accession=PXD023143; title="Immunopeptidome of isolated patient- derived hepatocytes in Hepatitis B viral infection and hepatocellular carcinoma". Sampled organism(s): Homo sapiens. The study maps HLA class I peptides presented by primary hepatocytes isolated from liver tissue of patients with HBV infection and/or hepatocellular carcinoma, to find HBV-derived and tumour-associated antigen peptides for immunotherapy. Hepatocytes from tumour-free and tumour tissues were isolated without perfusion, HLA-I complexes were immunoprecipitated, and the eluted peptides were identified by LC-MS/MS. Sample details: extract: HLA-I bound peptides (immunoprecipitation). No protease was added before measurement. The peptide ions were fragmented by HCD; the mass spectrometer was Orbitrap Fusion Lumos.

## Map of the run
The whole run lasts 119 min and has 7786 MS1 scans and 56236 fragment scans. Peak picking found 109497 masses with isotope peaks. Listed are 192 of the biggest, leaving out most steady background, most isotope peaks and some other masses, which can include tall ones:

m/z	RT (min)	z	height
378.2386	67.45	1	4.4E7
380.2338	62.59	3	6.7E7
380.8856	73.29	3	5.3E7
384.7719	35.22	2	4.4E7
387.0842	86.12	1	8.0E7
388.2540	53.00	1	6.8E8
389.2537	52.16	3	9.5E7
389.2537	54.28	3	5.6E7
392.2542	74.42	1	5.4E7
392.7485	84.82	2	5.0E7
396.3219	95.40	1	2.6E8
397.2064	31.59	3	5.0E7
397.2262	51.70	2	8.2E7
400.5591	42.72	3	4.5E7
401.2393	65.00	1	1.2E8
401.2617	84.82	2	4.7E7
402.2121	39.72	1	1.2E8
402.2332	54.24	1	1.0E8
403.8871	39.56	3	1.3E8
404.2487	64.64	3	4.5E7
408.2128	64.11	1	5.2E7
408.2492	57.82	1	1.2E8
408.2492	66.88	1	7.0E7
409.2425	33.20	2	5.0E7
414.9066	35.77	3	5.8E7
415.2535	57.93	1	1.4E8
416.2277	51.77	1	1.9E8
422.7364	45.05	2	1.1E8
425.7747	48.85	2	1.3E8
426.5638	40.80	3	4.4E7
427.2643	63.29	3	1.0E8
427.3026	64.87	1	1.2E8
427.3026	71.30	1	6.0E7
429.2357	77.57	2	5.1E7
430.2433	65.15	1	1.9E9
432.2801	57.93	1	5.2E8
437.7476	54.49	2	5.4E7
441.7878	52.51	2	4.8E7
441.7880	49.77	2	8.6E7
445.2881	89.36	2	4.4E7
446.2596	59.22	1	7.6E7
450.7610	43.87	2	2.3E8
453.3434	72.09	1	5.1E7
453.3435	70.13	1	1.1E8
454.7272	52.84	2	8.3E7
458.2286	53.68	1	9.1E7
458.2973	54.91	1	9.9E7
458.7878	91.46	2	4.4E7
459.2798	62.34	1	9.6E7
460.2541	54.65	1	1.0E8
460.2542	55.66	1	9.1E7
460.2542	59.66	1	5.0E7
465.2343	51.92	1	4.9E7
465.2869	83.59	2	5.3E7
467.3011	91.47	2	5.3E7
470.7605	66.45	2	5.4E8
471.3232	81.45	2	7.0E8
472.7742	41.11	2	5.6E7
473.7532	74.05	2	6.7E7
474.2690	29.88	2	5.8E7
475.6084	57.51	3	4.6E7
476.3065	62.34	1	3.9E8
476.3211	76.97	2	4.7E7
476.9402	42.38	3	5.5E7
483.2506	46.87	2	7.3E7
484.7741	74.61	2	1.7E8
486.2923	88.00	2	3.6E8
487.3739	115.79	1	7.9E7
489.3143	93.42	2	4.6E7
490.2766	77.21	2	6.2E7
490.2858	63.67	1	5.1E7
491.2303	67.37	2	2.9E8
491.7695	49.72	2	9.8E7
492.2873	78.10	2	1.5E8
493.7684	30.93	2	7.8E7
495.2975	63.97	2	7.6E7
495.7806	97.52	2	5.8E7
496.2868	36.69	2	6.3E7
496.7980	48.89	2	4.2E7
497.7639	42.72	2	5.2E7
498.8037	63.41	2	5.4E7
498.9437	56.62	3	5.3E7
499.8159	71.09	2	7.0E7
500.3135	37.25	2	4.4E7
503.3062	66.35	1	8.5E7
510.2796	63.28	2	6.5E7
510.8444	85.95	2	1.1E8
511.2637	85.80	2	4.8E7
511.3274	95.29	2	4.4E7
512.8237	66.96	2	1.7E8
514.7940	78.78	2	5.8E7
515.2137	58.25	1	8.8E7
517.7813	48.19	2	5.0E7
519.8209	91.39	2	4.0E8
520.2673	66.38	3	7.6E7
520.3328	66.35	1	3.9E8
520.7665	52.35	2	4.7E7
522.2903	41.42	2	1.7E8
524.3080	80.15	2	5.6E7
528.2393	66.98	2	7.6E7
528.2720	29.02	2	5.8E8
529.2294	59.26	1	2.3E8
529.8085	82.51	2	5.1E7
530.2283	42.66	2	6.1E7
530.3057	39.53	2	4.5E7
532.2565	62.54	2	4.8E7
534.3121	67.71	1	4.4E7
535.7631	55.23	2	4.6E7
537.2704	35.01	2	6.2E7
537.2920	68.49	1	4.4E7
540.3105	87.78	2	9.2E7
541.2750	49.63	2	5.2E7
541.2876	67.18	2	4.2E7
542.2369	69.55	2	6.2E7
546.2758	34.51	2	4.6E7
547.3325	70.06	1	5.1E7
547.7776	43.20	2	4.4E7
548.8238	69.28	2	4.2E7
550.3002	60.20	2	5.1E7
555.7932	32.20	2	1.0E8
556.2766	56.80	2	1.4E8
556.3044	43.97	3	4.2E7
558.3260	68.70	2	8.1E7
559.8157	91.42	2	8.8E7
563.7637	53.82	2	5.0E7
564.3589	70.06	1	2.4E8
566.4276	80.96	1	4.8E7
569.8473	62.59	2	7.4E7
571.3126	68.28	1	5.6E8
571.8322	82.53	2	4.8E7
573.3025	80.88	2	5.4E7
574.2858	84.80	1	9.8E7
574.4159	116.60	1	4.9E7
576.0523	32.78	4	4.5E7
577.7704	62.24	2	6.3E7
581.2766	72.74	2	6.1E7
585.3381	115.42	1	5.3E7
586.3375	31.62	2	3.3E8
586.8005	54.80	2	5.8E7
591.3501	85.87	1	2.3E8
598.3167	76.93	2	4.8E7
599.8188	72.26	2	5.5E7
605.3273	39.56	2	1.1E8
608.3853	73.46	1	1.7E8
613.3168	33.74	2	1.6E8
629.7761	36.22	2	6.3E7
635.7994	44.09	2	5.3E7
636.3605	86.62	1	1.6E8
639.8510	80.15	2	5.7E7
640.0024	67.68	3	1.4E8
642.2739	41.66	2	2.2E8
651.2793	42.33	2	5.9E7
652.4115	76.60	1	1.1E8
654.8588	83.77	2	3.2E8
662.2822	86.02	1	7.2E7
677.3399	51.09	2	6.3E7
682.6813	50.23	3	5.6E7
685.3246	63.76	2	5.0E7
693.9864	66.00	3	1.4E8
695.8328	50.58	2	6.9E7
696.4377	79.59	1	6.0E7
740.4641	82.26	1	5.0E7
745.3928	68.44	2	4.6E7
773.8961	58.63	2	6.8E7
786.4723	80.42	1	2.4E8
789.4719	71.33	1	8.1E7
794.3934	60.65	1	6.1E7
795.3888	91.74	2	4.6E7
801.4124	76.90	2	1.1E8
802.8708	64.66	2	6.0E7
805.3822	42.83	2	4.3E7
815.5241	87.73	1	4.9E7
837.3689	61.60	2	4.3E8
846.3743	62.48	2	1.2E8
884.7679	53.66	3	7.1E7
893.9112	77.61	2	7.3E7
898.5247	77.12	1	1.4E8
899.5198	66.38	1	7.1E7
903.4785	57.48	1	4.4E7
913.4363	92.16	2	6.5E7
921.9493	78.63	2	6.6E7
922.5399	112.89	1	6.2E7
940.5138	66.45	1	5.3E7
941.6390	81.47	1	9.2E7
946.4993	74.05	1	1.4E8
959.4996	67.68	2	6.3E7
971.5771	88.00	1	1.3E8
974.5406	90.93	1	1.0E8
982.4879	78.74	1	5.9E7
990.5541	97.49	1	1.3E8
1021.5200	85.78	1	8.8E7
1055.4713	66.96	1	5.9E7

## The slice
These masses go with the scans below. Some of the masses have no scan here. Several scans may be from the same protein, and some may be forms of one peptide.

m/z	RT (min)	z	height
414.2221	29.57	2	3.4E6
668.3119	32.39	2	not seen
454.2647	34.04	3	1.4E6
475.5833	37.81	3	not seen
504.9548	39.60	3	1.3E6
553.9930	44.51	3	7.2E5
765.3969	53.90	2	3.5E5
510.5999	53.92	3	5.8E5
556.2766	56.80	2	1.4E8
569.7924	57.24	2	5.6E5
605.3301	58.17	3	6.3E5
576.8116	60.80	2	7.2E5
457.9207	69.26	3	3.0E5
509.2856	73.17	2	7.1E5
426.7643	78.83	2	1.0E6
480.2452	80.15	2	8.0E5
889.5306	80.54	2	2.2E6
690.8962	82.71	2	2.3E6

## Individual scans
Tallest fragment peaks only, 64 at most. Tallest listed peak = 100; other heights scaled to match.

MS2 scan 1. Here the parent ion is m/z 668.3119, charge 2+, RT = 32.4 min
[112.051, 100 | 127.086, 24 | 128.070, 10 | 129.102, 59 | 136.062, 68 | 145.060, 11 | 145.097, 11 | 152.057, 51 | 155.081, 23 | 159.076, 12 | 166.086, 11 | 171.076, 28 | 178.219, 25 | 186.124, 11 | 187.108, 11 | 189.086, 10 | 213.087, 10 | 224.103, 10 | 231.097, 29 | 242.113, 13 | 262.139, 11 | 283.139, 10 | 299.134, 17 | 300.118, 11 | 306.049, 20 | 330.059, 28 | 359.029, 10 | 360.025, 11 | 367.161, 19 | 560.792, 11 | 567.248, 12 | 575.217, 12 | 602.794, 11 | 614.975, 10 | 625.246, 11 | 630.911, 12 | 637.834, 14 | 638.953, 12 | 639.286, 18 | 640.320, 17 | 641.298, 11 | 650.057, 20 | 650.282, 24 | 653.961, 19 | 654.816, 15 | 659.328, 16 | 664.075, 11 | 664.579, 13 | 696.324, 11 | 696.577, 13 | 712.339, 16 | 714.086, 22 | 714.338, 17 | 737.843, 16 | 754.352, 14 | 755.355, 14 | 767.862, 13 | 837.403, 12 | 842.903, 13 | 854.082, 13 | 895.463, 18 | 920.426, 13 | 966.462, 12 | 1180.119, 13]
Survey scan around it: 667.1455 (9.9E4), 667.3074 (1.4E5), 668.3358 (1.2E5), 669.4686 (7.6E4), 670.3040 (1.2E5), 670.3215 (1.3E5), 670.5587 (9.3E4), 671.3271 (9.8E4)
Fragment assignments: none
Proposed peptide: unidentified

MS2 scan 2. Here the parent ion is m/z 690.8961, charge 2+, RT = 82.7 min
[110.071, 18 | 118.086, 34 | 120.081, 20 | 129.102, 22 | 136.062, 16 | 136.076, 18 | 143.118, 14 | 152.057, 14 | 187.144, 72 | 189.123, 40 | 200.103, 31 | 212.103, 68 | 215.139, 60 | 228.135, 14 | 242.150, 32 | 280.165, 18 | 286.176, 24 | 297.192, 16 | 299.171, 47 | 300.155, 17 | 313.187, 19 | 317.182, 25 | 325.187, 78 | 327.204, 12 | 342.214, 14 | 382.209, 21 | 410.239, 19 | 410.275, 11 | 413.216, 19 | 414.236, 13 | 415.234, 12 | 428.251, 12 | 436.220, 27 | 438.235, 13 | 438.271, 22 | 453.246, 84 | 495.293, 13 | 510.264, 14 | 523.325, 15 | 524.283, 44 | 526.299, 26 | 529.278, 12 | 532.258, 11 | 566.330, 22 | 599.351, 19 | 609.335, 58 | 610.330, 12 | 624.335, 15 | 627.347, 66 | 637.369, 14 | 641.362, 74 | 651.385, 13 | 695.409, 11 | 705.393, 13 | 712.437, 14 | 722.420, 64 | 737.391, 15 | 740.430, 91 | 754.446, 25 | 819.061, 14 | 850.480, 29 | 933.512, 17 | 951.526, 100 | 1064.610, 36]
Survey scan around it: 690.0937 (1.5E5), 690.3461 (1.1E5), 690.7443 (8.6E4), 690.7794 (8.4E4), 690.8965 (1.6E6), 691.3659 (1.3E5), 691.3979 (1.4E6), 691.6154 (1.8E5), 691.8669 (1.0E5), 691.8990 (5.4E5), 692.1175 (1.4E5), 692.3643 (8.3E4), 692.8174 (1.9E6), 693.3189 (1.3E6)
Fragment assignments: 118.086 y1, 189.123 y2, 317.182 y3, 641.362 y6, 754.446 y7, 215.139 b2, 286.176 b3, 414.236 b4, 627.347 b7, 740.430 b8, 951.526 b10, 1064.610 b11, 299.171 y3-H2O, 300.155 y3-NH3, 624.335 y6-NH3, 453.246 b5-H2O, 510.264 b6-H2O, 609.335 b7-H2O, 722.420 b8-H2O, 933.512 b10-H2O, 187.144 a2, 599.351 a7, 712.437 a8, 200.103 int AQ, 212.103 int PN, 228.135 int NI, 242.150 int IQ, 313.187 int IAQ, 325.187 int LPN, 327.204 int GGVL, 438.271 int LPNI, 524.283 int PNIQA
Proposed peptide: TIAQGGVLPNIQAV
Estimated confidence: 0.99
Not ruled out: nothing close

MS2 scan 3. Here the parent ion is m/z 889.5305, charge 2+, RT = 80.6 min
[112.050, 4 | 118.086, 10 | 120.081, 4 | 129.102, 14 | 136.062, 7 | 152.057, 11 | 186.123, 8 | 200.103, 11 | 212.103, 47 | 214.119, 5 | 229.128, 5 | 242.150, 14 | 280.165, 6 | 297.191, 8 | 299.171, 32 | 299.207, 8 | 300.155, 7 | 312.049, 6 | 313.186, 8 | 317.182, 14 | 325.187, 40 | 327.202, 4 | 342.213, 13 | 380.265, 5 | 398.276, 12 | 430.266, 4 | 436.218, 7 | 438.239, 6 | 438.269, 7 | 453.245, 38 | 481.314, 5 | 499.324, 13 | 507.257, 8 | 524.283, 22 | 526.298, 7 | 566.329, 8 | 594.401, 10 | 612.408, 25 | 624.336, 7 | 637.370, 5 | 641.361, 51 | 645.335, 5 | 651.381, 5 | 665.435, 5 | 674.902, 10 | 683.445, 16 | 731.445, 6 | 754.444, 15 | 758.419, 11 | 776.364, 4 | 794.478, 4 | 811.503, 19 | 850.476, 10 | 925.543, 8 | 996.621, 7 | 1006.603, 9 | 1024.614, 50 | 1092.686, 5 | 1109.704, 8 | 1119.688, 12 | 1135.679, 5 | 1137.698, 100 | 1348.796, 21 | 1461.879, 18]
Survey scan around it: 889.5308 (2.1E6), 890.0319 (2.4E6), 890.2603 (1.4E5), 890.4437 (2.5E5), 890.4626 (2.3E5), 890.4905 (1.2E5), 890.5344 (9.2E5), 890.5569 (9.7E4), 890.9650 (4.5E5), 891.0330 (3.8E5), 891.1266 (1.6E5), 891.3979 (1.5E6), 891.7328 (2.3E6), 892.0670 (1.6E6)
Against scan 2, this peptide measures about 397.27 Da heavier. Shared peaks include scan 2's y1, y3, y6 and y7. Moved by the same mass: scan 2's b2 to 612.408 (b6 here), b3 to 683.445 (b7 here), b4 to 811.503 (b8 here), b7 to 1024.614 (b11 here), b8 to 1137.698 (b12 here).
Fragment assignments: 118.086 y1, 317.182 y3, 430.266 y4, 641.361 y6, 754.444 y7, 299.207 b3, 398.276 b4, 499.324 b5, 612.408 b6, 683.445 b7, 811.503 b8, 925.543 b10, 1024.614 b11, 1137.698 b12, 1348.796 b14, 674.902 b14++, 1461.879 b15, 731.445 b15++, 299.171 y3-H2O, 300.155 y3-NH3, 624.336 y6-NH3, 380.265 b4-H2O, 481.314 b5-H2O, 594.401 b6-H2O, 665.435 b7-H2O, 794.478 b8-NH3, 1006.603 b11-H2O, 1119.688 b12-H2O, 996.621 a11, 1109.704 a12, 186.123 int GK, 200.103 int AQ, 212.103 int PN, 214.119 int GGV, 242.150 int IQ, 313.186 int IAQ, 325.187 int LPN, 327.202 int GGVL, 438.269 int LPNI, 453.245 int PNIQ, 524.283 int PNIQA
Proposed peptide: LGKVTIAQGGVLPNIQAV
Estimated confidence: 0.99
Not ruled out: nothing close

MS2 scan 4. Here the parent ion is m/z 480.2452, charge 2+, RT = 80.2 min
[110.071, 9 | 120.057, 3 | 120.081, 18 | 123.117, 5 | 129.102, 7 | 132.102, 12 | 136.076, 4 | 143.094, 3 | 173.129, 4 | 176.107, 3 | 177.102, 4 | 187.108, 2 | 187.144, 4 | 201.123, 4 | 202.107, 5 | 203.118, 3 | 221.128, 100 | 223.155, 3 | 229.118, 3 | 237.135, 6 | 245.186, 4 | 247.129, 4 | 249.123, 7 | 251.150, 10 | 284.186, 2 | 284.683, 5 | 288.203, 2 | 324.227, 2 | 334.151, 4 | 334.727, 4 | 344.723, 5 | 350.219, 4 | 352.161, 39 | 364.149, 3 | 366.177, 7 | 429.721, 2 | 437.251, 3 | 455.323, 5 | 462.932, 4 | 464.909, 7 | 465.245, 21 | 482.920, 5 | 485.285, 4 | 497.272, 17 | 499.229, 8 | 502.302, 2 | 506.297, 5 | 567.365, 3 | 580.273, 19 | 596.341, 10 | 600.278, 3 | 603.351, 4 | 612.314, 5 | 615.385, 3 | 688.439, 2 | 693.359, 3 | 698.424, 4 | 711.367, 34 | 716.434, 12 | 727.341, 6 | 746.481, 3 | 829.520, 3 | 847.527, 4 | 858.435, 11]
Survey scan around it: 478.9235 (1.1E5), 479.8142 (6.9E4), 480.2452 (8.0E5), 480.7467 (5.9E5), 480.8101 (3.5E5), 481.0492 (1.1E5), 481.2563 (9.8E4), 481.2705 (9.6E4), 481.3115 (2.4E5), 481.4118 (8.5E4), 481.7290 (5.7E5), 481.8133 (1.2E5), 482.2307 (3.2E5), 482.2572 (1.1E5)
Fragment assignments: 132.102 y1, 247.129 y2, 497.272 y4, 596.341 y5, 711.367 y6, 858.435 y7, 429.721 y7++, 249.123 b2, 364.149 b3, 600.278 b5, 229.118 y2-H2O, 693.359 y6-H2O, 221.128 a2, 223.155 int HL-CO, 237.135 int VH, 251.150 int HL, 350.219 int VHL, 352.161 int DVH, 366.177 int HLD, 465.245 int DVHL, 499.229 int FDVH, 110.071 H immonium, 120.081 F immonium
Proposed peptide: TFDVHLDL
Estimated confidence: 0.99
Not ruled out: nothing close

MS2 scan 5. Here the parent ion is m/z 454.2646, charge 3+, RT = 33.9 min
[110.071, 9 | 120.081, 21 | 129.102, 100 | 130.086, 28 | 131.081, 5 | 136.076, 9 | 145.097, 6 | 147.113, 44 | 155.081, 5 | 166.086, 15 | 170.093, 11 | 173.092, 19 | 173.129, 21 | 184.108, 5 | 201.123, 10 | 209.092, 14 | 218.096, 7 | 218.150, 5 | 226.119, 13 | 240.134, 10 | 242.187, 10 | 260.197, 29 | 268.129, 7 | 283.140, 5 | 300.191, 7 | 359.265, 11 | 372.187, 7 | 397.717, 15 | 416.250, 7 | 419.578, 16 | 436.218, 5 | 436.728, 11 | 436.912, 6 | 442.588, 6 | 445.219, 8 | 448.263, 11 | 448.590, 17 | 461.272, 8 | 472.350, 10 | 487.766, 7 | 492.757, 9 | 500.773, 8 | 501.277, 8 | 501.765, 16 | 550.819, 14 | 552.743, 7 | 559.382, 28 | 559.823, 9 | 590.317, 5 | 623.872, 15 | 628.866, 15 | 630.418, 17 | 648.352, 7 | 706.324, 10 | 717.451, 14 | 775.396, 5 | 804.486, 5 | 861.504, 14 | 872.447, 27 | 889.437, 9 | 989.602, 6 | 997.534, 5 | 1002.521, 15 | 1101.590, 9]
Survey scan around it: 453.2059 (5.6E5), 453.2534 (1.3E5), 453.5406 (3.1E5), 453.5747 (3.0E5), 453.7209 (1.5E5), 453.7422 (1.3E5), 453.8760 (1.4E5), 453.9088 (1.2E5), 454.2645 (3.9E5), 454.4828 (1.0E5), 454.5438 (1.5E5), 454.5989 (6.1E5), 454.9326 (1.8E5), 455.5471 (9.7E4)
Fragment assignments: 147.113 y1, 260.197 y2, 359.265 y3, 472.350 y4, 559.382 y5, 630.418 y6, 717.451 y7, 804.486 y8, 861.504 y9, 989.602 y10, 559.823 y11++, 623.872 y12++, 416.250 y12+++, 372.187 b3, 889.437 b9, 445.219 b9++, 1002.521 b10, 501.765 b10++, 1101.590 b11, 129.102 y1-H2O, 130.086 y1-NH3, 242.187 y2-H2O, 550.819 y11-H2O++, 226.119 b2-NH3, 436.218 b9-H2O++, 492.757 b10-H2O++, 448.263 prec-H2O+++, 448.590 prec-NH3+++, 173.129 int SL-CO, 201.123 int SL, 300.191 int SLV
Proposed peptide: NKEKGSSASLVLK
Estimated confidence: 0.99
Not ruled out: nothing close

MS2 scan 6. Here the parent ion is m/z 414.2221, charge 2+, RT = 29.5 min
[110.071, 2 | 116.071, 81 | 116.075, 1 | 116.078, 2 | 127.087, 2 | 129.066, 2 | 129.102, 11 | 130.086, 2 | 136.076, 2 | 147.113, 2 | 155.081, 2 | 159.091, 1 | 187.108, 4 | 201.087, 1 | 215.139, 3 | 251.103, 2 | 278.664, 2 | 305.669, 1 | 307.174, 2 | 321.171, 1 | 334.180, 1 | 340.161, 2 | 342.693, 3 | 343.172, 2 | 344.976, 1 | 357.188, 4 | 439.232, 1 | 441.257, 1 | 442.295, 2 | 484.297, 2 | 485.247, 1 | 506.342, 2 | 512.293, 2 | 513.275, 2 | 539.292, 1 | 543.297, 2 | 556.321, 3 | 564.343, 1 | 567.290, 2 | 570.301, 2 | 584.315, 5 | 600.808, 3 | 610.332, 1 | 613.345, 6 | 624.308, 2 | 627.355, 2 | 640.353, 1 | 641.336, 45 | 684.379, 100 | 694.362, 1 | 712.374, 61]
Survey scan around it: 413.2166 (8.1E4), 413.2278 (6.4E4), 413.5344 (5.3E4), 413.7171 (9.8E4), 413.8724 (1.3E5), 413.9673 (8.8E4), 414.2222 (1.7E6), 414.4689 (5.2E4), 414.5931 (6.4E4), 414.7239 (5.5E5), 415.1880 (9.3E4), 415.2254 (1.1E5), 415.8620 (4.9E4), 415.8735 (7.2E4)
Fragment assignments: 116.071 y1, 187.108 y2, 627.355 y7, 201.087 b2, 357.188 b3, 513.275 b5, 584.315 b6, 641.336 b7, 321.171 b7++, 712.374 b8, 610.332 y7-NH3, 305.669 y7-NH3++, 340.161 b3-NH3, 439.232 b4-NH3, 567.290 b6-NH3, 624.308 b7-NH3, 694.362 b8-H2O, 556.321 a6, 613.345 a7, 684.379 a8, 129.066 int GA
Proposed peptide: AERVGAGAP
Estimated confidence: 0.95
Not ruled out: nothing close

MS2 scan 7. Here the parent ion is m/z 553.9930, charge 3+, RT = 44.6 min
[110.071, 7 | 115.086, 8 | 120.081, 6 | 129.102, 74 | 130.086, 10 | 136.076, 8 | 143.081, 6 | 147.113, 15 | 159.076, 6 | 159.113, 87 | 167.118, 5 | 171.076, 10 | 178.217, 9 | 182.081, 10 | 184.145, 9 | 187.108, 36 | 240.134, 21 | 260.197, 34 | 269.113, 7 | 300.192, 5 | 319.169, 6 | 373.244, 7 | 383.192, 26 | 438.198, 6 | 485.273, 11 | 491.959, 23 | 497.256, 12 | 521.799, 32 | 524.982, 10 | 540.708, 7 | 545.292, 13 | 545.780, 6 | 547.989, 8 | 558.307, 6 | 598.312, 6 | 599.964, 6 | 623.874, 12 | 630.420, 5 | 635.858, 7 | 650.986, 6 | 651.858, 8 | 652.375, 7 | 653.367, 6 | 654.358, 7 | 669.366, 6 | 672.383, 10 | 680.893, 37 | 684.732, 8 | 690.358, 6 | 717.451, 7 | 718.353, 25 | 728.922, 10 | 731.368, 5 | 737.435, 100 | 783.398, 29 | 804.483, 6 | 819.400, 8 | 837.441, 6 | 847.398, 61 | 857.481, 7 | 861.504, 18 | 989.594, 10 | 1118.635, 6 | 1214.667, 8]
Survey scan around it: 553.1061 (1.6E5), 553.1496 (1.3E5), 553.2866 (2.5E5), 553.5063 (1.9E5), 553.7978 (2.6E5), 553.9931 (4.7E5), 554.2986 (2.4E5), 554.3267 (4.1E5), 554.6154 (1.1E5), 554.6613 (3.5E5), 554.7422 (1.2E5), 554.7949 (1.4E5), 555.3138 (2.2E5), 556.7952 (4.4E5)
Relative to scan 5, this peptide measures about 299.19 Da heavier. Shared peaks include that scan's y1, y2, y6, y7, y8, y9, y10 and y12++.
Fragment assignments: 147.113 y1, 260.197 y2, 630.420 y6, 717.451 y7, 804.483 y8, 861.504 y9, 989.594 y10, 1118.635 y11, 623.874 y12++, 680.893 y13++, 737.435 y14++, 491.959 y14+++, 524.982 y15+++, 187.108 b2, 300.192 b3, 129.102 y1-H2O, 130.086 y1-NH3, 672.383 y13-NH3++, 728.922 y14-NH3++, 653.367 b6-H2O, 159.113 a2, 547.989 prec-H2O+++, 159.076 int SA, 485.273 int LNKE
Proposed peptide: SVLNKEKGSSASLVLK
Estimated confidence: 0.99
Not ruled out: nothing close

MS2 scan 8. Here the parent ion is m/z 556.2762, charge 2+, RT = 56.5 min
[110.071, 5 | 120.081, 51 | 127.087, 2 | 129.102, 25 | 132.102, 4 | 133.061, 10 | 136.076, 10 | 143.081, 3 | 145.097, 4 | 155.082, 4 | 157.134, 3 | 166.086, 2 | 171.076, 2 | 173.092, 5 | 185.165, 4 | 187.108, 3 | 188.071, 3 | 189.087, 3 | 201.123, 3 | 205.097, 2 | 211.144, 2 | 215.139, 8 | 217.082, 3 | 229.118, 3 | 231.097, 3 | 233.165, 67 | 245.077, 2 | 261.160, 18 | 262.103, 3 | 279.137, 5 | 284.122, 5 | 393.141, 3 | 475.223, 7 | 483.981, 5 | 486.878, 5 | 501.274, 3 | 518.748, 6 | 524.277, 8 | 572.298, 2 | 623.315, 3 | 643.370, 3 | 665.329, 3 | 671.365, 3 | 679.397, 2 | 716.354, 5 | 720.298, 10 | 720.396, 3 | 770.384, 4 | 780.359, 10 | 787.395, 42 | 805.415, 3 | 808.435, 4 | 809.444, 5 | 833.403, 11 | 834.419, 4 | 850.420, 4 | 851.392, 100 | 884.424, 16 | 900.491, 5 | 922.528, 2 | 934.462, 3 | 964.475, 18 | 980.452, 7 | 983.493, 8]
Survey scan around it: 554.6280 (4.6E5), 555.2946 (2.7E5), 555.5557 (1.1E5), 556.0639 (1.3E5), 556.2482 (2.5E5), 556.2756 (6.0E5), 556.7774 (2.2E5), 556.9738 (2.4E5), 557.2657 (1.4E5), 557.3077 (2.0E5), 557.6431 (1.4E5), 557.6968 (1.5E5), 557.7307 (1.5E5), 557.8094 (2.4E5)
Fragment assignments: 132.102 y1, 279.137 y2, 665.329 y5, 780.359 y6, 851.392 y7, 964.475 y8, 261.160 b2, 980.452 b8, 215.139 y2-CH4SO, 716.354 y6-CH4SO, 787.395 y7-CH4SO, 233.165 a2, 524.277 prec-CH4SO++, 231.097 int TE, 120.081 F immonium
Proposed peptide: FLADRTEM(ox)L
Estimated confidence: 0.99
Not ruled out: nothing close

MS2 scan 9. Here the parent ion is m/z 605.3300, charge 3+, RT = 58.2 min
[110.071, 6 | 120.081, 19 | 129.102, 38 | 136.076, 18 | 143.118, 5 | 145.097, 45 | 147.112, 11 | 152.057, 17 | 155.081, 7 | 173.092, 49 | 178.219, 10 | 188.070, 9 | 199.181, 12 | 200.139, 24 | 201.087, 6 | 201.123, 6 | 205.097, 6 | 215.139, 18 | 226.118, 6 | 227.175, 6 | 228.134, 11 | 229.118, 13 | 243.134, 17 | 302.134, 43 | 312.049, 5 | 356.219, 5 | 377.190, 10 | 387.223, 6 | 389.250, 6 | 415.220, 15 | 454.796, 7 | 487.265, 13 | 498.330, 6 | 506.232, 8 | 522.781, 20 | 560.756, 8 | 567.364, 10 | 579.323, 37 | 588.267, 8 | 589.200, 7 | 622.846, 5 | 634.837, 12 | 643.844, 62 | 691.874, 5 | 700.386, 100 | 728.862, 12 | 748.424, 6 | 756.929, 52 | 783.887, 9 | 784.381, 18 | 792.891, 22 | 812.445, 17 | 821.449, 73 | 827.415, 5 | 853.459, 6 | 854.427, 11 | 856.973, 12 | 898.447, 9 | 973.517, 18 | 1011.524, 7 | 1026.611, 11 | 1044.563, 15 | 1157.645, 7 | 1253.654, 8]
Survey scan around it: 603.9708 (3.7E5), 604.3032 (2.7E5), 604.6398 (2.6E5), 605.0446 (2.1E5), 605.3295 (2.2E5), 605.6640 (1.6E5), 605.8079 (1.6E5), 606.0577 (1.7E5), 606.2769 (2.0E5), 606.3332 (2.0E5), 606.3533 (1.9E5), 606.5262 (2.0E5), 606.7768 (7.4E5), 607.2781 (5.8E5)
Fragment assignments: 147.112 y1, 389.250 y3, 973.517 y9, 487.265 y9++, 1044.563 y10, 522.781 y10++, 1157.645 y11, 579.323 y11++, 643.844 y12++, 700.386 y13++, 756.929 y14++, 821.449 y15++, 856.973 y16++, 173.092 b2, 302.134 b3, 415.220 b4, 129.102 y1-H2O, 634.837 y12-H2O++, 691.874 y13-NH3++, 812.445 y15-H2O++, 155.081 b2-H2O, 145.097 a2, 387.223 a4, 199.181 int IL-CO, 201.087 int AE, 215.139 int EI-CO, 227.175 int IL, 243.134 int EI, 356.219 int EIL
Proposed peptide: TAEILELAGNAARDNKK
Estimated confidence: 0.99
Not ruled out: nothing close

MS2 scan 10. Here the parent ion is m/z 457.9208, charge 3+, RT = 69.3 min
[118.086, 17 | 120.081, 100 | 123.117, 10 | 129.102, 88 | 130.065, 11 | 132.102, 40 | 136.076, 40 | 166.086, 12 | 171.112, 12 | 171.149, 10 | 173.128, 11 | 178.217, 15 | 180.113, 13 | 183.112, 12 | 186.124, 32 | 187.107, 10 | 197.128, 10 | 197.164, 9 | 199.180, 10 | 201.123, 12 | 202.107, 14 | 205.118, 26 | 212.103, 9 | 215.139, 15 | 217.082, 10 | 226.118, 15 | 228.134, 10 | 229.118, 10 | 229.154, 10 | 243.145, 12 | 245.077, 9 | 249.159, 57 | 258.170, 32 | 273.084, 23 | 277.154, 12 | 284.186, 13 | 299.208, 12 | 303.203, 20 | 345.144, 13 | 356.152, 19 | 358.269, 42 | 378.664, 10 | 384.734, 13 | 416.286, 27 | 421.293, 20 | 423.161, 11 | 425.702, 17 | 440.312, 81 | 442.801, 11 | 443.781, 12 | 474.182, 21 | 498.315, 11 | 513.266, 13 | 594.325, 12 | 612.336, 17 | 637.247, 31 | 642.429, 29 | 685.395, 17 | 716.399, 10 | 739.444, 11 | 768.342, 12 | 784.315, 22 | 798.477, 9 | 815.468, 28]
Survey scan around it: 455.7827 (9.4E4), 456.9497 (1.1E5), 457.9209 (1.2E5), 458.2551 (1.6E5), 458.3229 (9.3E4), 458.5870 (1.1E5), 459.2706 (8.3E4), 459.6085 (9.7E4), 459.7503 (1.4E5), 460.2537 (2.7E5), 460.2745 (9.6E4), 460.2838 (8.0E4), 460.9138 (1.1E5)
Fragment assignments: 118.086 y1, 303.203 y3, 416.286 y4, 442.801 y8++, 229.154 y2-NH3, 498.315 y9-H2O++
Proposed peptide: NDEELNKLLGKV
Estimated confidence: 0.90
Not ruled out: nothing close

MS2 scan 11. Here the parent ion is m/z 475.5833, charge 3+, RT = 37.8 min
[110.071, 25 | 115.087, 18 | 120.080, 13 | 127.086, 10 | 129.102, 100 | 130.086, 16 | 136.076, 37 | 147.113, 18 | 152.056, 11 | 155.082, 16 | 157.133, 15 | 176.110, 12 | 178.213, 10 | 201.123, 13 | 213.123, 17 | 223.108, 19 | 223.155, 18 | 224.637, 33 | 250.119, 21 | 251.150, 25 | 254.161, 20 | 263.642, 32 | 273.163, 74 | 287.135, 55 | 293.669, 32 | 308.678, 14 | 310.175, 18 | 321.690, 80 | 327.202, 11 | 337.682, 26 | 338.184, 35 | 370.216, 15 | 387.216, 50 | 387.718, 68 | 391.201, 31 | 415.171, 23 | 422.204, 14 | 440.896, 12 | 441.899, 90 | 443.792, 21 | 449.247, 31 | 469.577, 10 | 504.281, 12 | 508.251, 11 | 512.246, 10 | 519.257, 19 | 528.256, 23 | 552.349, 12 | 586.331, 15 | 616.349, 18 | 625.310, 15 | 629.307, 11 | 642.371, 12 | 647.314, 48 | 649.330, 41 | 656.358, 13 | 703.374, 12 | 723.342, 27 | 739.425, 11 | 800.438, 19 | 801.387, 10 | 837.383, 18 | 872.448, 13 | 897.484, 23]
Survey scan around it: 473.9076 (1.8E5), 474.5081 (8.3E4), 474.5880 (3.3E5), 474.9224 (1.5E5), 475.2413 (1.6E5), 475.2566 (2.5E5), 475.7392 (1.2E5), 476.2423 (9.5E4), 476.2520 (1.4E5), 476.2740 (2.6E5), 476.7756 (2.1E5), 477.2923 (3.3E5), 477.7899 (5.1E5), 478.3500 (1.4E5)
Fragment assignments: 147.113 y1, 391.201 y3, 616.349 y5, 308.678 y5++, 703.374 y6, 800.438 y7, 897.484 y8, 449.247 y8++, 415.171 b3, 528.256 b4, 625.310 b5, 129.102 y1-H2O, 130.086 y1-NH3, 327.202 y3-CH4SO, 552.349 y5-CH4SO, 250.119 a2, 469.577 prec-H2O+++, 110.071 H immonium, 136.076 Y immonium
Proposed peptide: NYHLPPSPKPM(ox)K
Estimated confidence: 0.99
Not ruled out: nothing close

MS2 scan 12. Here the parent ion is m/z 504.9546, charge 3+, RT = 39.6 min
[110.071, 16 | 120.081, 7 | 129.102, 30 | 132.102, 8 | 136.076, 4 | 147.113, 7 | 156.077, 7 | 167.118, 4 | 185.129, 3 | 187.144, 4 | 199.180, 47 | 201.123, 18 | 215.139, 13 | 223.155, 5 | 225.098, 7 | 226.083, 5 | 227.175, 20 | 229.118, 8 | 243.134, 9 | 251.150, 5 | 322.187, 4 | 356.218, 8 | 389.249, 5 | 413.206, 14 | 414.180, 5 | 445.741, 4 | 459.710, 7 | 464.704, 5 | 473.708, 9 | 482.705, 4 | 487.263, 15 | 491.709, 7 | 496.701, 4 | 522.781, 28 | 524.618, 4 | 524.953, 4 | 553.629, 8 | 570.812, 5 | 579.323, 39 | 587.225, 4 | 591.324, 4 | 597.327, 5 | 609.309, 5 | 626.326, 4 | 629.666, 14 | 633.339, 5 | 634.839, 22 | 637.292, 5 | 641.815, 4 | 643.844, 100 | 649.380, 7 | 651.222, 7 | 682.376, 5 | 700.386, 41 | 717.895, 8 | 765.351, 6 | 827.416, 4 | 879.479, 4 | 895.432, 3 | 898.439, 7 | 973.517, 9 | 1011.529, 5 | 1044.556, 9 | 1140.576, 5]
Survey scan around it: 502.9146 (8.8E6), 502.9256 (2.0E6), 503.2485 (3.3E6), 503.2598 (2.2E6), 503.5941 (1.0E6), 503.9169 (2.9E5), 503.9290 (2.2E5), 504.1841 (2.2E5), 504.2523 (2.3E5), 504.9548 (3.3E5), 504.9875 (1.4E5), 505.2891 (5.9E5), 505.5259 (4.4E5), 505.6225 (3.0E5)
Relative to scan 9, the neutral mass is about 301.13 Da lighter. The peaks in common include scan 9's y3, y9, y9++, y10, y10++, y11++, y12++ and y13++.
Fragment assignments: 147.113 y1, 389.249 y3, 973.517 y9, 487.263 y9++, 1044.556 y10, 522.781 y10++, 579.323 y11++, 643.844 y12++, 700.386 y13++, 227.175 b2, 356.218 b3, 129.102 y1-H2O, 570.812 y11-NH3++, 634.839 y12-H2O++, 199.180 a2, 185.129 int LA, 215.139 int LE-CO, 243.134 int LE
Proposed peptide: ILELAGNAARDNKK
Estimated confidence: 0.99
Not ruled out: nothing close

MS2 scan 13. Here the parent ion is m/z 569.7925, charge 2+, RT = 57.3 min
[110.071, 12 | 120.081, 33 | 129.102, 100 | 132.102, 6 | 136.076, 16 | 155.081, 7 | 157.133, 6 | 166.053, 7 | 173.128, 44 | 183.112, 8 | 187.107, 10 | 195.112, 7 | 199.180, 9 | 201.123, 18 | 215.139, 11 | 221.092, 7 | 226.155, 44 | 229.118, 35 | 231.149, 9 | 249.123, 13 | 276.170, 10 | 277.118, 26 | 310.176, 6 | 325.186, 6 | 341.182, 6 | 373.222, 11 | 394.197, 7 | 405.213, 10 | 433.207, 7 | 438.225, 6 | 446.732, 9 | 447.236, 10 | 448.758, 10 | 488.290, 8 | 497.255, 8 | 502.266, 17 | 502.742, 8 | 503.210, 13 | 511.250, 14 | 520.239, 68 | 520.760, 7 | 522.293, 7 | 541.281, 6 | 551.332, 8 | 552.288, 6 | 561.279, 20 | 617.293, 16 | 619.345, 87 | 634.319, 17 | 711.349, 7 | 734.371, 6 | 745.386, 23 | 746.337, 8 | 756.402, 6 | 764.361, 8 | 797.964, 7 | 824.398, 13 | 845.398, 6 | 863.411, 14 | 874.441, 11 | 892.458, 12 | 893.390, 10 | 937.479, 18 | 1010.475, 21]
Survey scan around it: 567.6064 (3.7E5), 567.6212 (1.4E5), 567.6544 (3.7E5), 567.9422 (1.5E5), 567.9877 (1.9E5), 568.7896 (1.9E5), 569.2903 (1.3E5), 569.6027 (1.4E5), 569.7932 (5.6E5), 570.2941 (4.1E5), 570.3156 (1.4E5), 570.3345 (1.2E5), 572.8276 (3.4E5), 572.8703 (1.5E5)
Fragment assignments: 394.197 y3, 522.293 y4, 619.345 y5, 310.176 y5++, 734.371 y6, 863.411 y7, 1010.475 y8, 276.170 b2, 405.213 b3, 520.239 b4, 617.293 b5, 745.386 b6, 892.458 b7, 446.732 b7++, 511.250 b8++, 229.118 y2-H2O, 845.398 y7-H2O, 503.210 b4-NH3, 874.441 b7-H2O, 502.742 b8-NH3++, 561.279 prec-NH3++, 226.155 int PK, 249.123 int FE-CO, 277.118 int FE, 341.182 int DPK, 373.222 int PKF, 502.266 int PKFE, 120.081 F immonium, 447.236 b7++ 13C
Proposed peptide: KFEDPKFEV
Estimated confidence: 0.99
Not ruled out: nothing close

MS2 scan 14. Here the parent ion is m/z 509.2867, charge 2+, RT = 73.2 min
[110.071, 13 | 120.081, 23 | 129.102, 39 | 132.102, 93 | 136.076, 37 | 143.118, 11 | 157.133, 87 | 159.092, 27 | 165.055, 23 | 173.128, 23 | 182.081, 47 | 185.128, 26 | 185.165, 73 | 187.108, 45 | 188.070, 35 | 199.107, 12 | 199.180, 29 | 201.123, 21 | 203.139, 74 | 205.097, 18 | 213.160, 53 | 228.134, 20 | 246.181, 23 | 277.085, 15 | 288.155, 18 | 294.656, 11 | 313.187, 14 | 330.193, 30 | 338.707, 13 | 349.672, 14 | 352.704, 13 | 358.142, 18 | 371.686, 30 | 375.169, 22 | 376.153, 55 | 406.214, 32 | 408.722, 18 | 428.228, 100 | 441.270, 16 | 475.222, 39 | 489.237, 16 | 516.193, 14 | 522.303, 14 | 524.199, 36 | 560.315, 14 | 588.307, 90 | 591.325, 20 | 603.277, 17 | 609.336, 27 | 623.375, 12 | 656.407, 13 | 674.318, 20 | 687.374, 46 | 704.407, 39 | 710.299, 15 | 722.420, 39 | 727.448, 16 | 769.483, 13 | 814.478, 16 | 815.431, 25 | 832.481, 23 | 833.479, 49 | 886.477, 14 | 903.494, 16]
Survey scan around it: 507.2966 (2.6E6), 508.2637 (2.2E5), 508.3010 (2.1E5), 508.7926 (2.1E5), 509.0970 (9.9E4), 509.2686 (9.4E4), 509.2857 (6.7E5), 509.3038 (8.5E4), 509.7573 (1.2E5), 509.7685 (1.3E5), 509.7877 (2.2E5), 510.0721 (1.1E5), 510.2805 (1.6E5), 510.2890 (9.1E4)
Fragment assignments: 132.102 y1, 203.139 y2, 213.160 b2, 441.270 b4, 588.307 b5, 687.374 b6, 815.431 b7, 886.477 b8, 185.128 y2-H2O, 313.187 y3-H2O, 623.375 b6-CH4SO, 185.165 a2, 560.315 a5, 358.142 int VEM(ox)-H2O, 375.169 int M(ox)VQ, 376.153 int VEM(ox), 475.222 int VEM(ox)V, 489.237 int LVEM(ox)
Proposed peptide: VLVEM(ox)VQAL
Estimated confidence: 0.99
Not ruled out: nothing close
Looks chimeric with: ISIAHSLLY [z=2] - 182.081 y1, 201.123 b2, 522.303 b5, 609.336 b6, 722.420 b7, 903.494 y8

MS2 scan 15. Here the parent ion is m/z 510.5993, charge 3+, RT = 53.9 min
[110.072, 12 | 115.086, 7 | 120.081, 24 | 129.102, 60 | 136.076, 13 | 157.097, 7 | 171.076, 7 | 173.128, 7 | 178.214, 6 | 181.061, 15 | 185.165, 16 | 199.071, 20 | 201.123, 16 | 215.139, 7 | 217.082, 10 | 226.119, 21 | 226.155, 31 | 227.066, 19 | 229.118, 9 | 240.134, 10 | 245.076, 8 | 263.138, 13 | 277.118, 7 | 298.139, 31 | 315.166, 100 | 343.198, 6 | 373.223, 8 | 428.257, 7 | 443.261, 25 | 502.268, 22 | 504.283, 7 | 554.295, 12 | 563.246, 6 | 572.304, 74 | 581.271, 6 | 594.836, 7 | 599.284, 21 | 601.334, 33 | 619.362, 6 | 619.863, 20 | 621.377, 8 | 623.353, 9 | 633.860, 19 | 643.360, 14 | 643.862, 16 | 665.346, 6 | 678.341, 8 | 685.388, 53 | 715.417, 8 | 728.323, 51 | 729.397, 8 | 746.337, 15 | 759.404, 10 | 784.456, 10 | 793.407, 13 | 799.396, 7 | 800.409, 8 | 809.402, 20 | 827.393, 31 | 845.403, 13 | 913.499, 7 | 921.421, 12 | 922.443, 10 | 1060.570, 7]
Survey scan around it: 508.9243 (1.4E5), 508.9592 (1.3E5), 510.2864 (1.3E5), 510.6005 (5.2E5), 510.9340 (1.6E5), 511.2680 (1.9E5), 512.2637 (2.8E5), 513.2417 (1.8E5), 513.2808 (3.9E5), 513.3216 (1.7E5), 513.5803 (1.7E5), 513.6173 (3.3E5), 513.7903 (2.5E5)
Fragment assignments: 315.166 y3, 443.261 y4, 572.304 y5, 685.388 y6, 343.198 y6++, 784.456 y7, 913.499 y8, 1060.570 y9, 594.836 y10++, 643.360 y11++, 245.076 b2, 746.337 b6, 845.403 b7, 298.139 y3-NH3, 554.295 y5-H2O, 227.066 b2-H2O, 599.284 b5-H2O, 728.323 b6-H2O, 827.393 b7-H2O, 217.082 a2, 201.123 int EV-CO, 226.119 int PQ, 226.155 int PK, 229.118 int EV, 277.118 int FE, 373.223 int PKF, 502.268 int PKFE, 504.283 int KFEV, 601.334 int PKFEV, 120.081 F immonium, 643.862 y11++ 13C
Proposed peptide: EDPKFEVIEKPQA
Estimated confidence: 0.99
Not ruled out: nothing close

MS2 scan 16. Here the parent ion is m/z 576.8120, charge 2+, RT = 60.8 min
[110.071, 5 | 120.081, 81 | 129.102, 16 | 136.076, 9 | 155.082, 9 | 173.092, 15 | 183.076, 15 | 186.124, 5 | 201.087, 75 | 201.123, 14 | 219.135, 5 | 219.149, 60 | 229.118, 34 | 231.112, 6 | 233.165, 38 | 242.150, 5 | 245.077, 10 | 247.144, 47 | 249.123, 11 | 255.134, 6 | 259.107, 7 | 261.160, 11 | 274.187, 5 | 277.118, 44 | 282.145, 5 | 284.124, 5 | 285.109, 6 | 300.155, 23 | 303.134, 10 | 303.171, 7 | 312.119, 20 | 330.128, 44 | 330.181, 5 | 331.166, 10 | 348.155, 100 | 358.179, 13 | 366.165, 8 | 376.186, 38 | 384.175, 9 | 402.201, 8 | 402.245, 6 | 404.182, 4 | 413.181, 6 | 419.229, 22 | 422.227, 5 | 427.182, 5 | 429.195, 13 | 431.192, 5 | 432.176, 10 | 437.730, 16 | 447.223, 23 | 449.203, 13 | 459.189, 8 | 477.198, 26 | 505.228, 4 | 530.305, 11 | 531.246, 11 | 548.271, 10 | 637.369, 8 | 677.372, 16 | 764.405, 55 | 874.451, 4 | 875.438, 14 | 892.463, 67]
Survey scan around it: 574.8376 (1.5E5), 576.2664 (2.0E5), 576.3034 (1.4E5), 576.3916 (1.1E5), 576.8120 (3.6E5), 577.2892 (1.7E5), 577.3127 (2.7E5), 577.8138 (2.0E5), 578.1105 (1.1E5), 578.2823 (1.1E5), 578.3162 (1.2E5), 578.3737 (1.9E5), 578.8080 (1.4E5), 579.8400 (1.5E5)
Fragment assignments: 274.187 y2, 402.245 y3, 530.305 y4, 677.372 y5, 764.405 y6, 892.463 y7, 261.160 b2, 874.451 y7-H2O, 875.438 y7-NH3, 437.730 y7-H2O++, 233.165 a2, 120.081 F immonium
Proposed peptide: FLQSFQQRV
Estimated confidence: 0.99
Not ruled out: nothing close

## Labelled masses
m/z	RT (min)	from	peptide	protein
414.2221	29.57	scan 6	AERVGAGAP	H2AC12 (or a close relative)
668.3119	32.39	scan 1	unlabelled	-
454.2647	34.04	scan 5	NKEKGSSASLVLK	SLC25A3
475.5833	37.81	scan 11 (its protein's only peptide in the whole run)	NYHLPPSPKPM(ox)K	MT-ATP8 (rests on one peptide)
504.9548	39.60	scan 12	ILELAGNAARDNKK	H2AC12 (or a close relative)
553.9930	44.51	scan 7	SVLNKEKGSSASLVLK	SLC25A3
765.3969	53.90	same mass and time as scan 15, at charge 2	EDPKFEVIEKPQA	ATP5PF
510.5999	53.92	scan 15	EDPKFEVIEKPQA	ATP5PF
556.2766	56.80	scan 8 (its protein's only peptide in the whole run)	FLADRTEM(ox)L	ASDURF (rests on one peptide)
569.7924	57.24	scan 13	KFEDPKFEV	ATP5PF
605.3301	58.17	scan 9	TAEILELAGNAARDNKK	H2AC12 (or a close relative)
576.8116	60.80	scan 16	FLQSFQQRV	EXOC3L2
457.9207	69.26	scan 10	NDEELNKLLGKV	H2AC12 (or a close relative)
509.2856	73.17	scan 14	VLVEM(ox)VQAL	SPTLC1
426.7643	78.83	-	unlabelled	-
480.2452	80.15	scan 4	TFDVHLDL	SPTLC1
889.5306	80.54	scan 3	LGKVTIAQGGVLPNIQAV	H2AC12 (or a close relative)
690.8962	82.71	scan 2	TIAQGGVLPNIQAV	H2AC12 (or a close relative)

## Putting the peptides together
- Scans 2, 3, 6, 9, 10 and 12: 6 peptides of Histone H2A type 1-H (H2AC12, Q96KK5). These scans cover residues 41-49, 60-76 and 90-115 of its 128 residues. Each could also come from a close relative.
- Scans 4 and 14: 2 peptides of Serine palmitoyltransferase 1 (SPTLC1, O15269). These scans cover residues 9-17 and 141-148 of its 473 residues.
- Scans 5 and 7: 2 peptides of Solute carrier family 25 member 3 (SLC25A3, Q00325). These scans cover residues 289-304 of its 362 residues.
- Scans 13 and 15: 2 peptides of ATP synthase peripheral stalk subunit F6, mitochondrial (ATP5PF, P18859). These scans cover residues 94-108 of its 108 residues.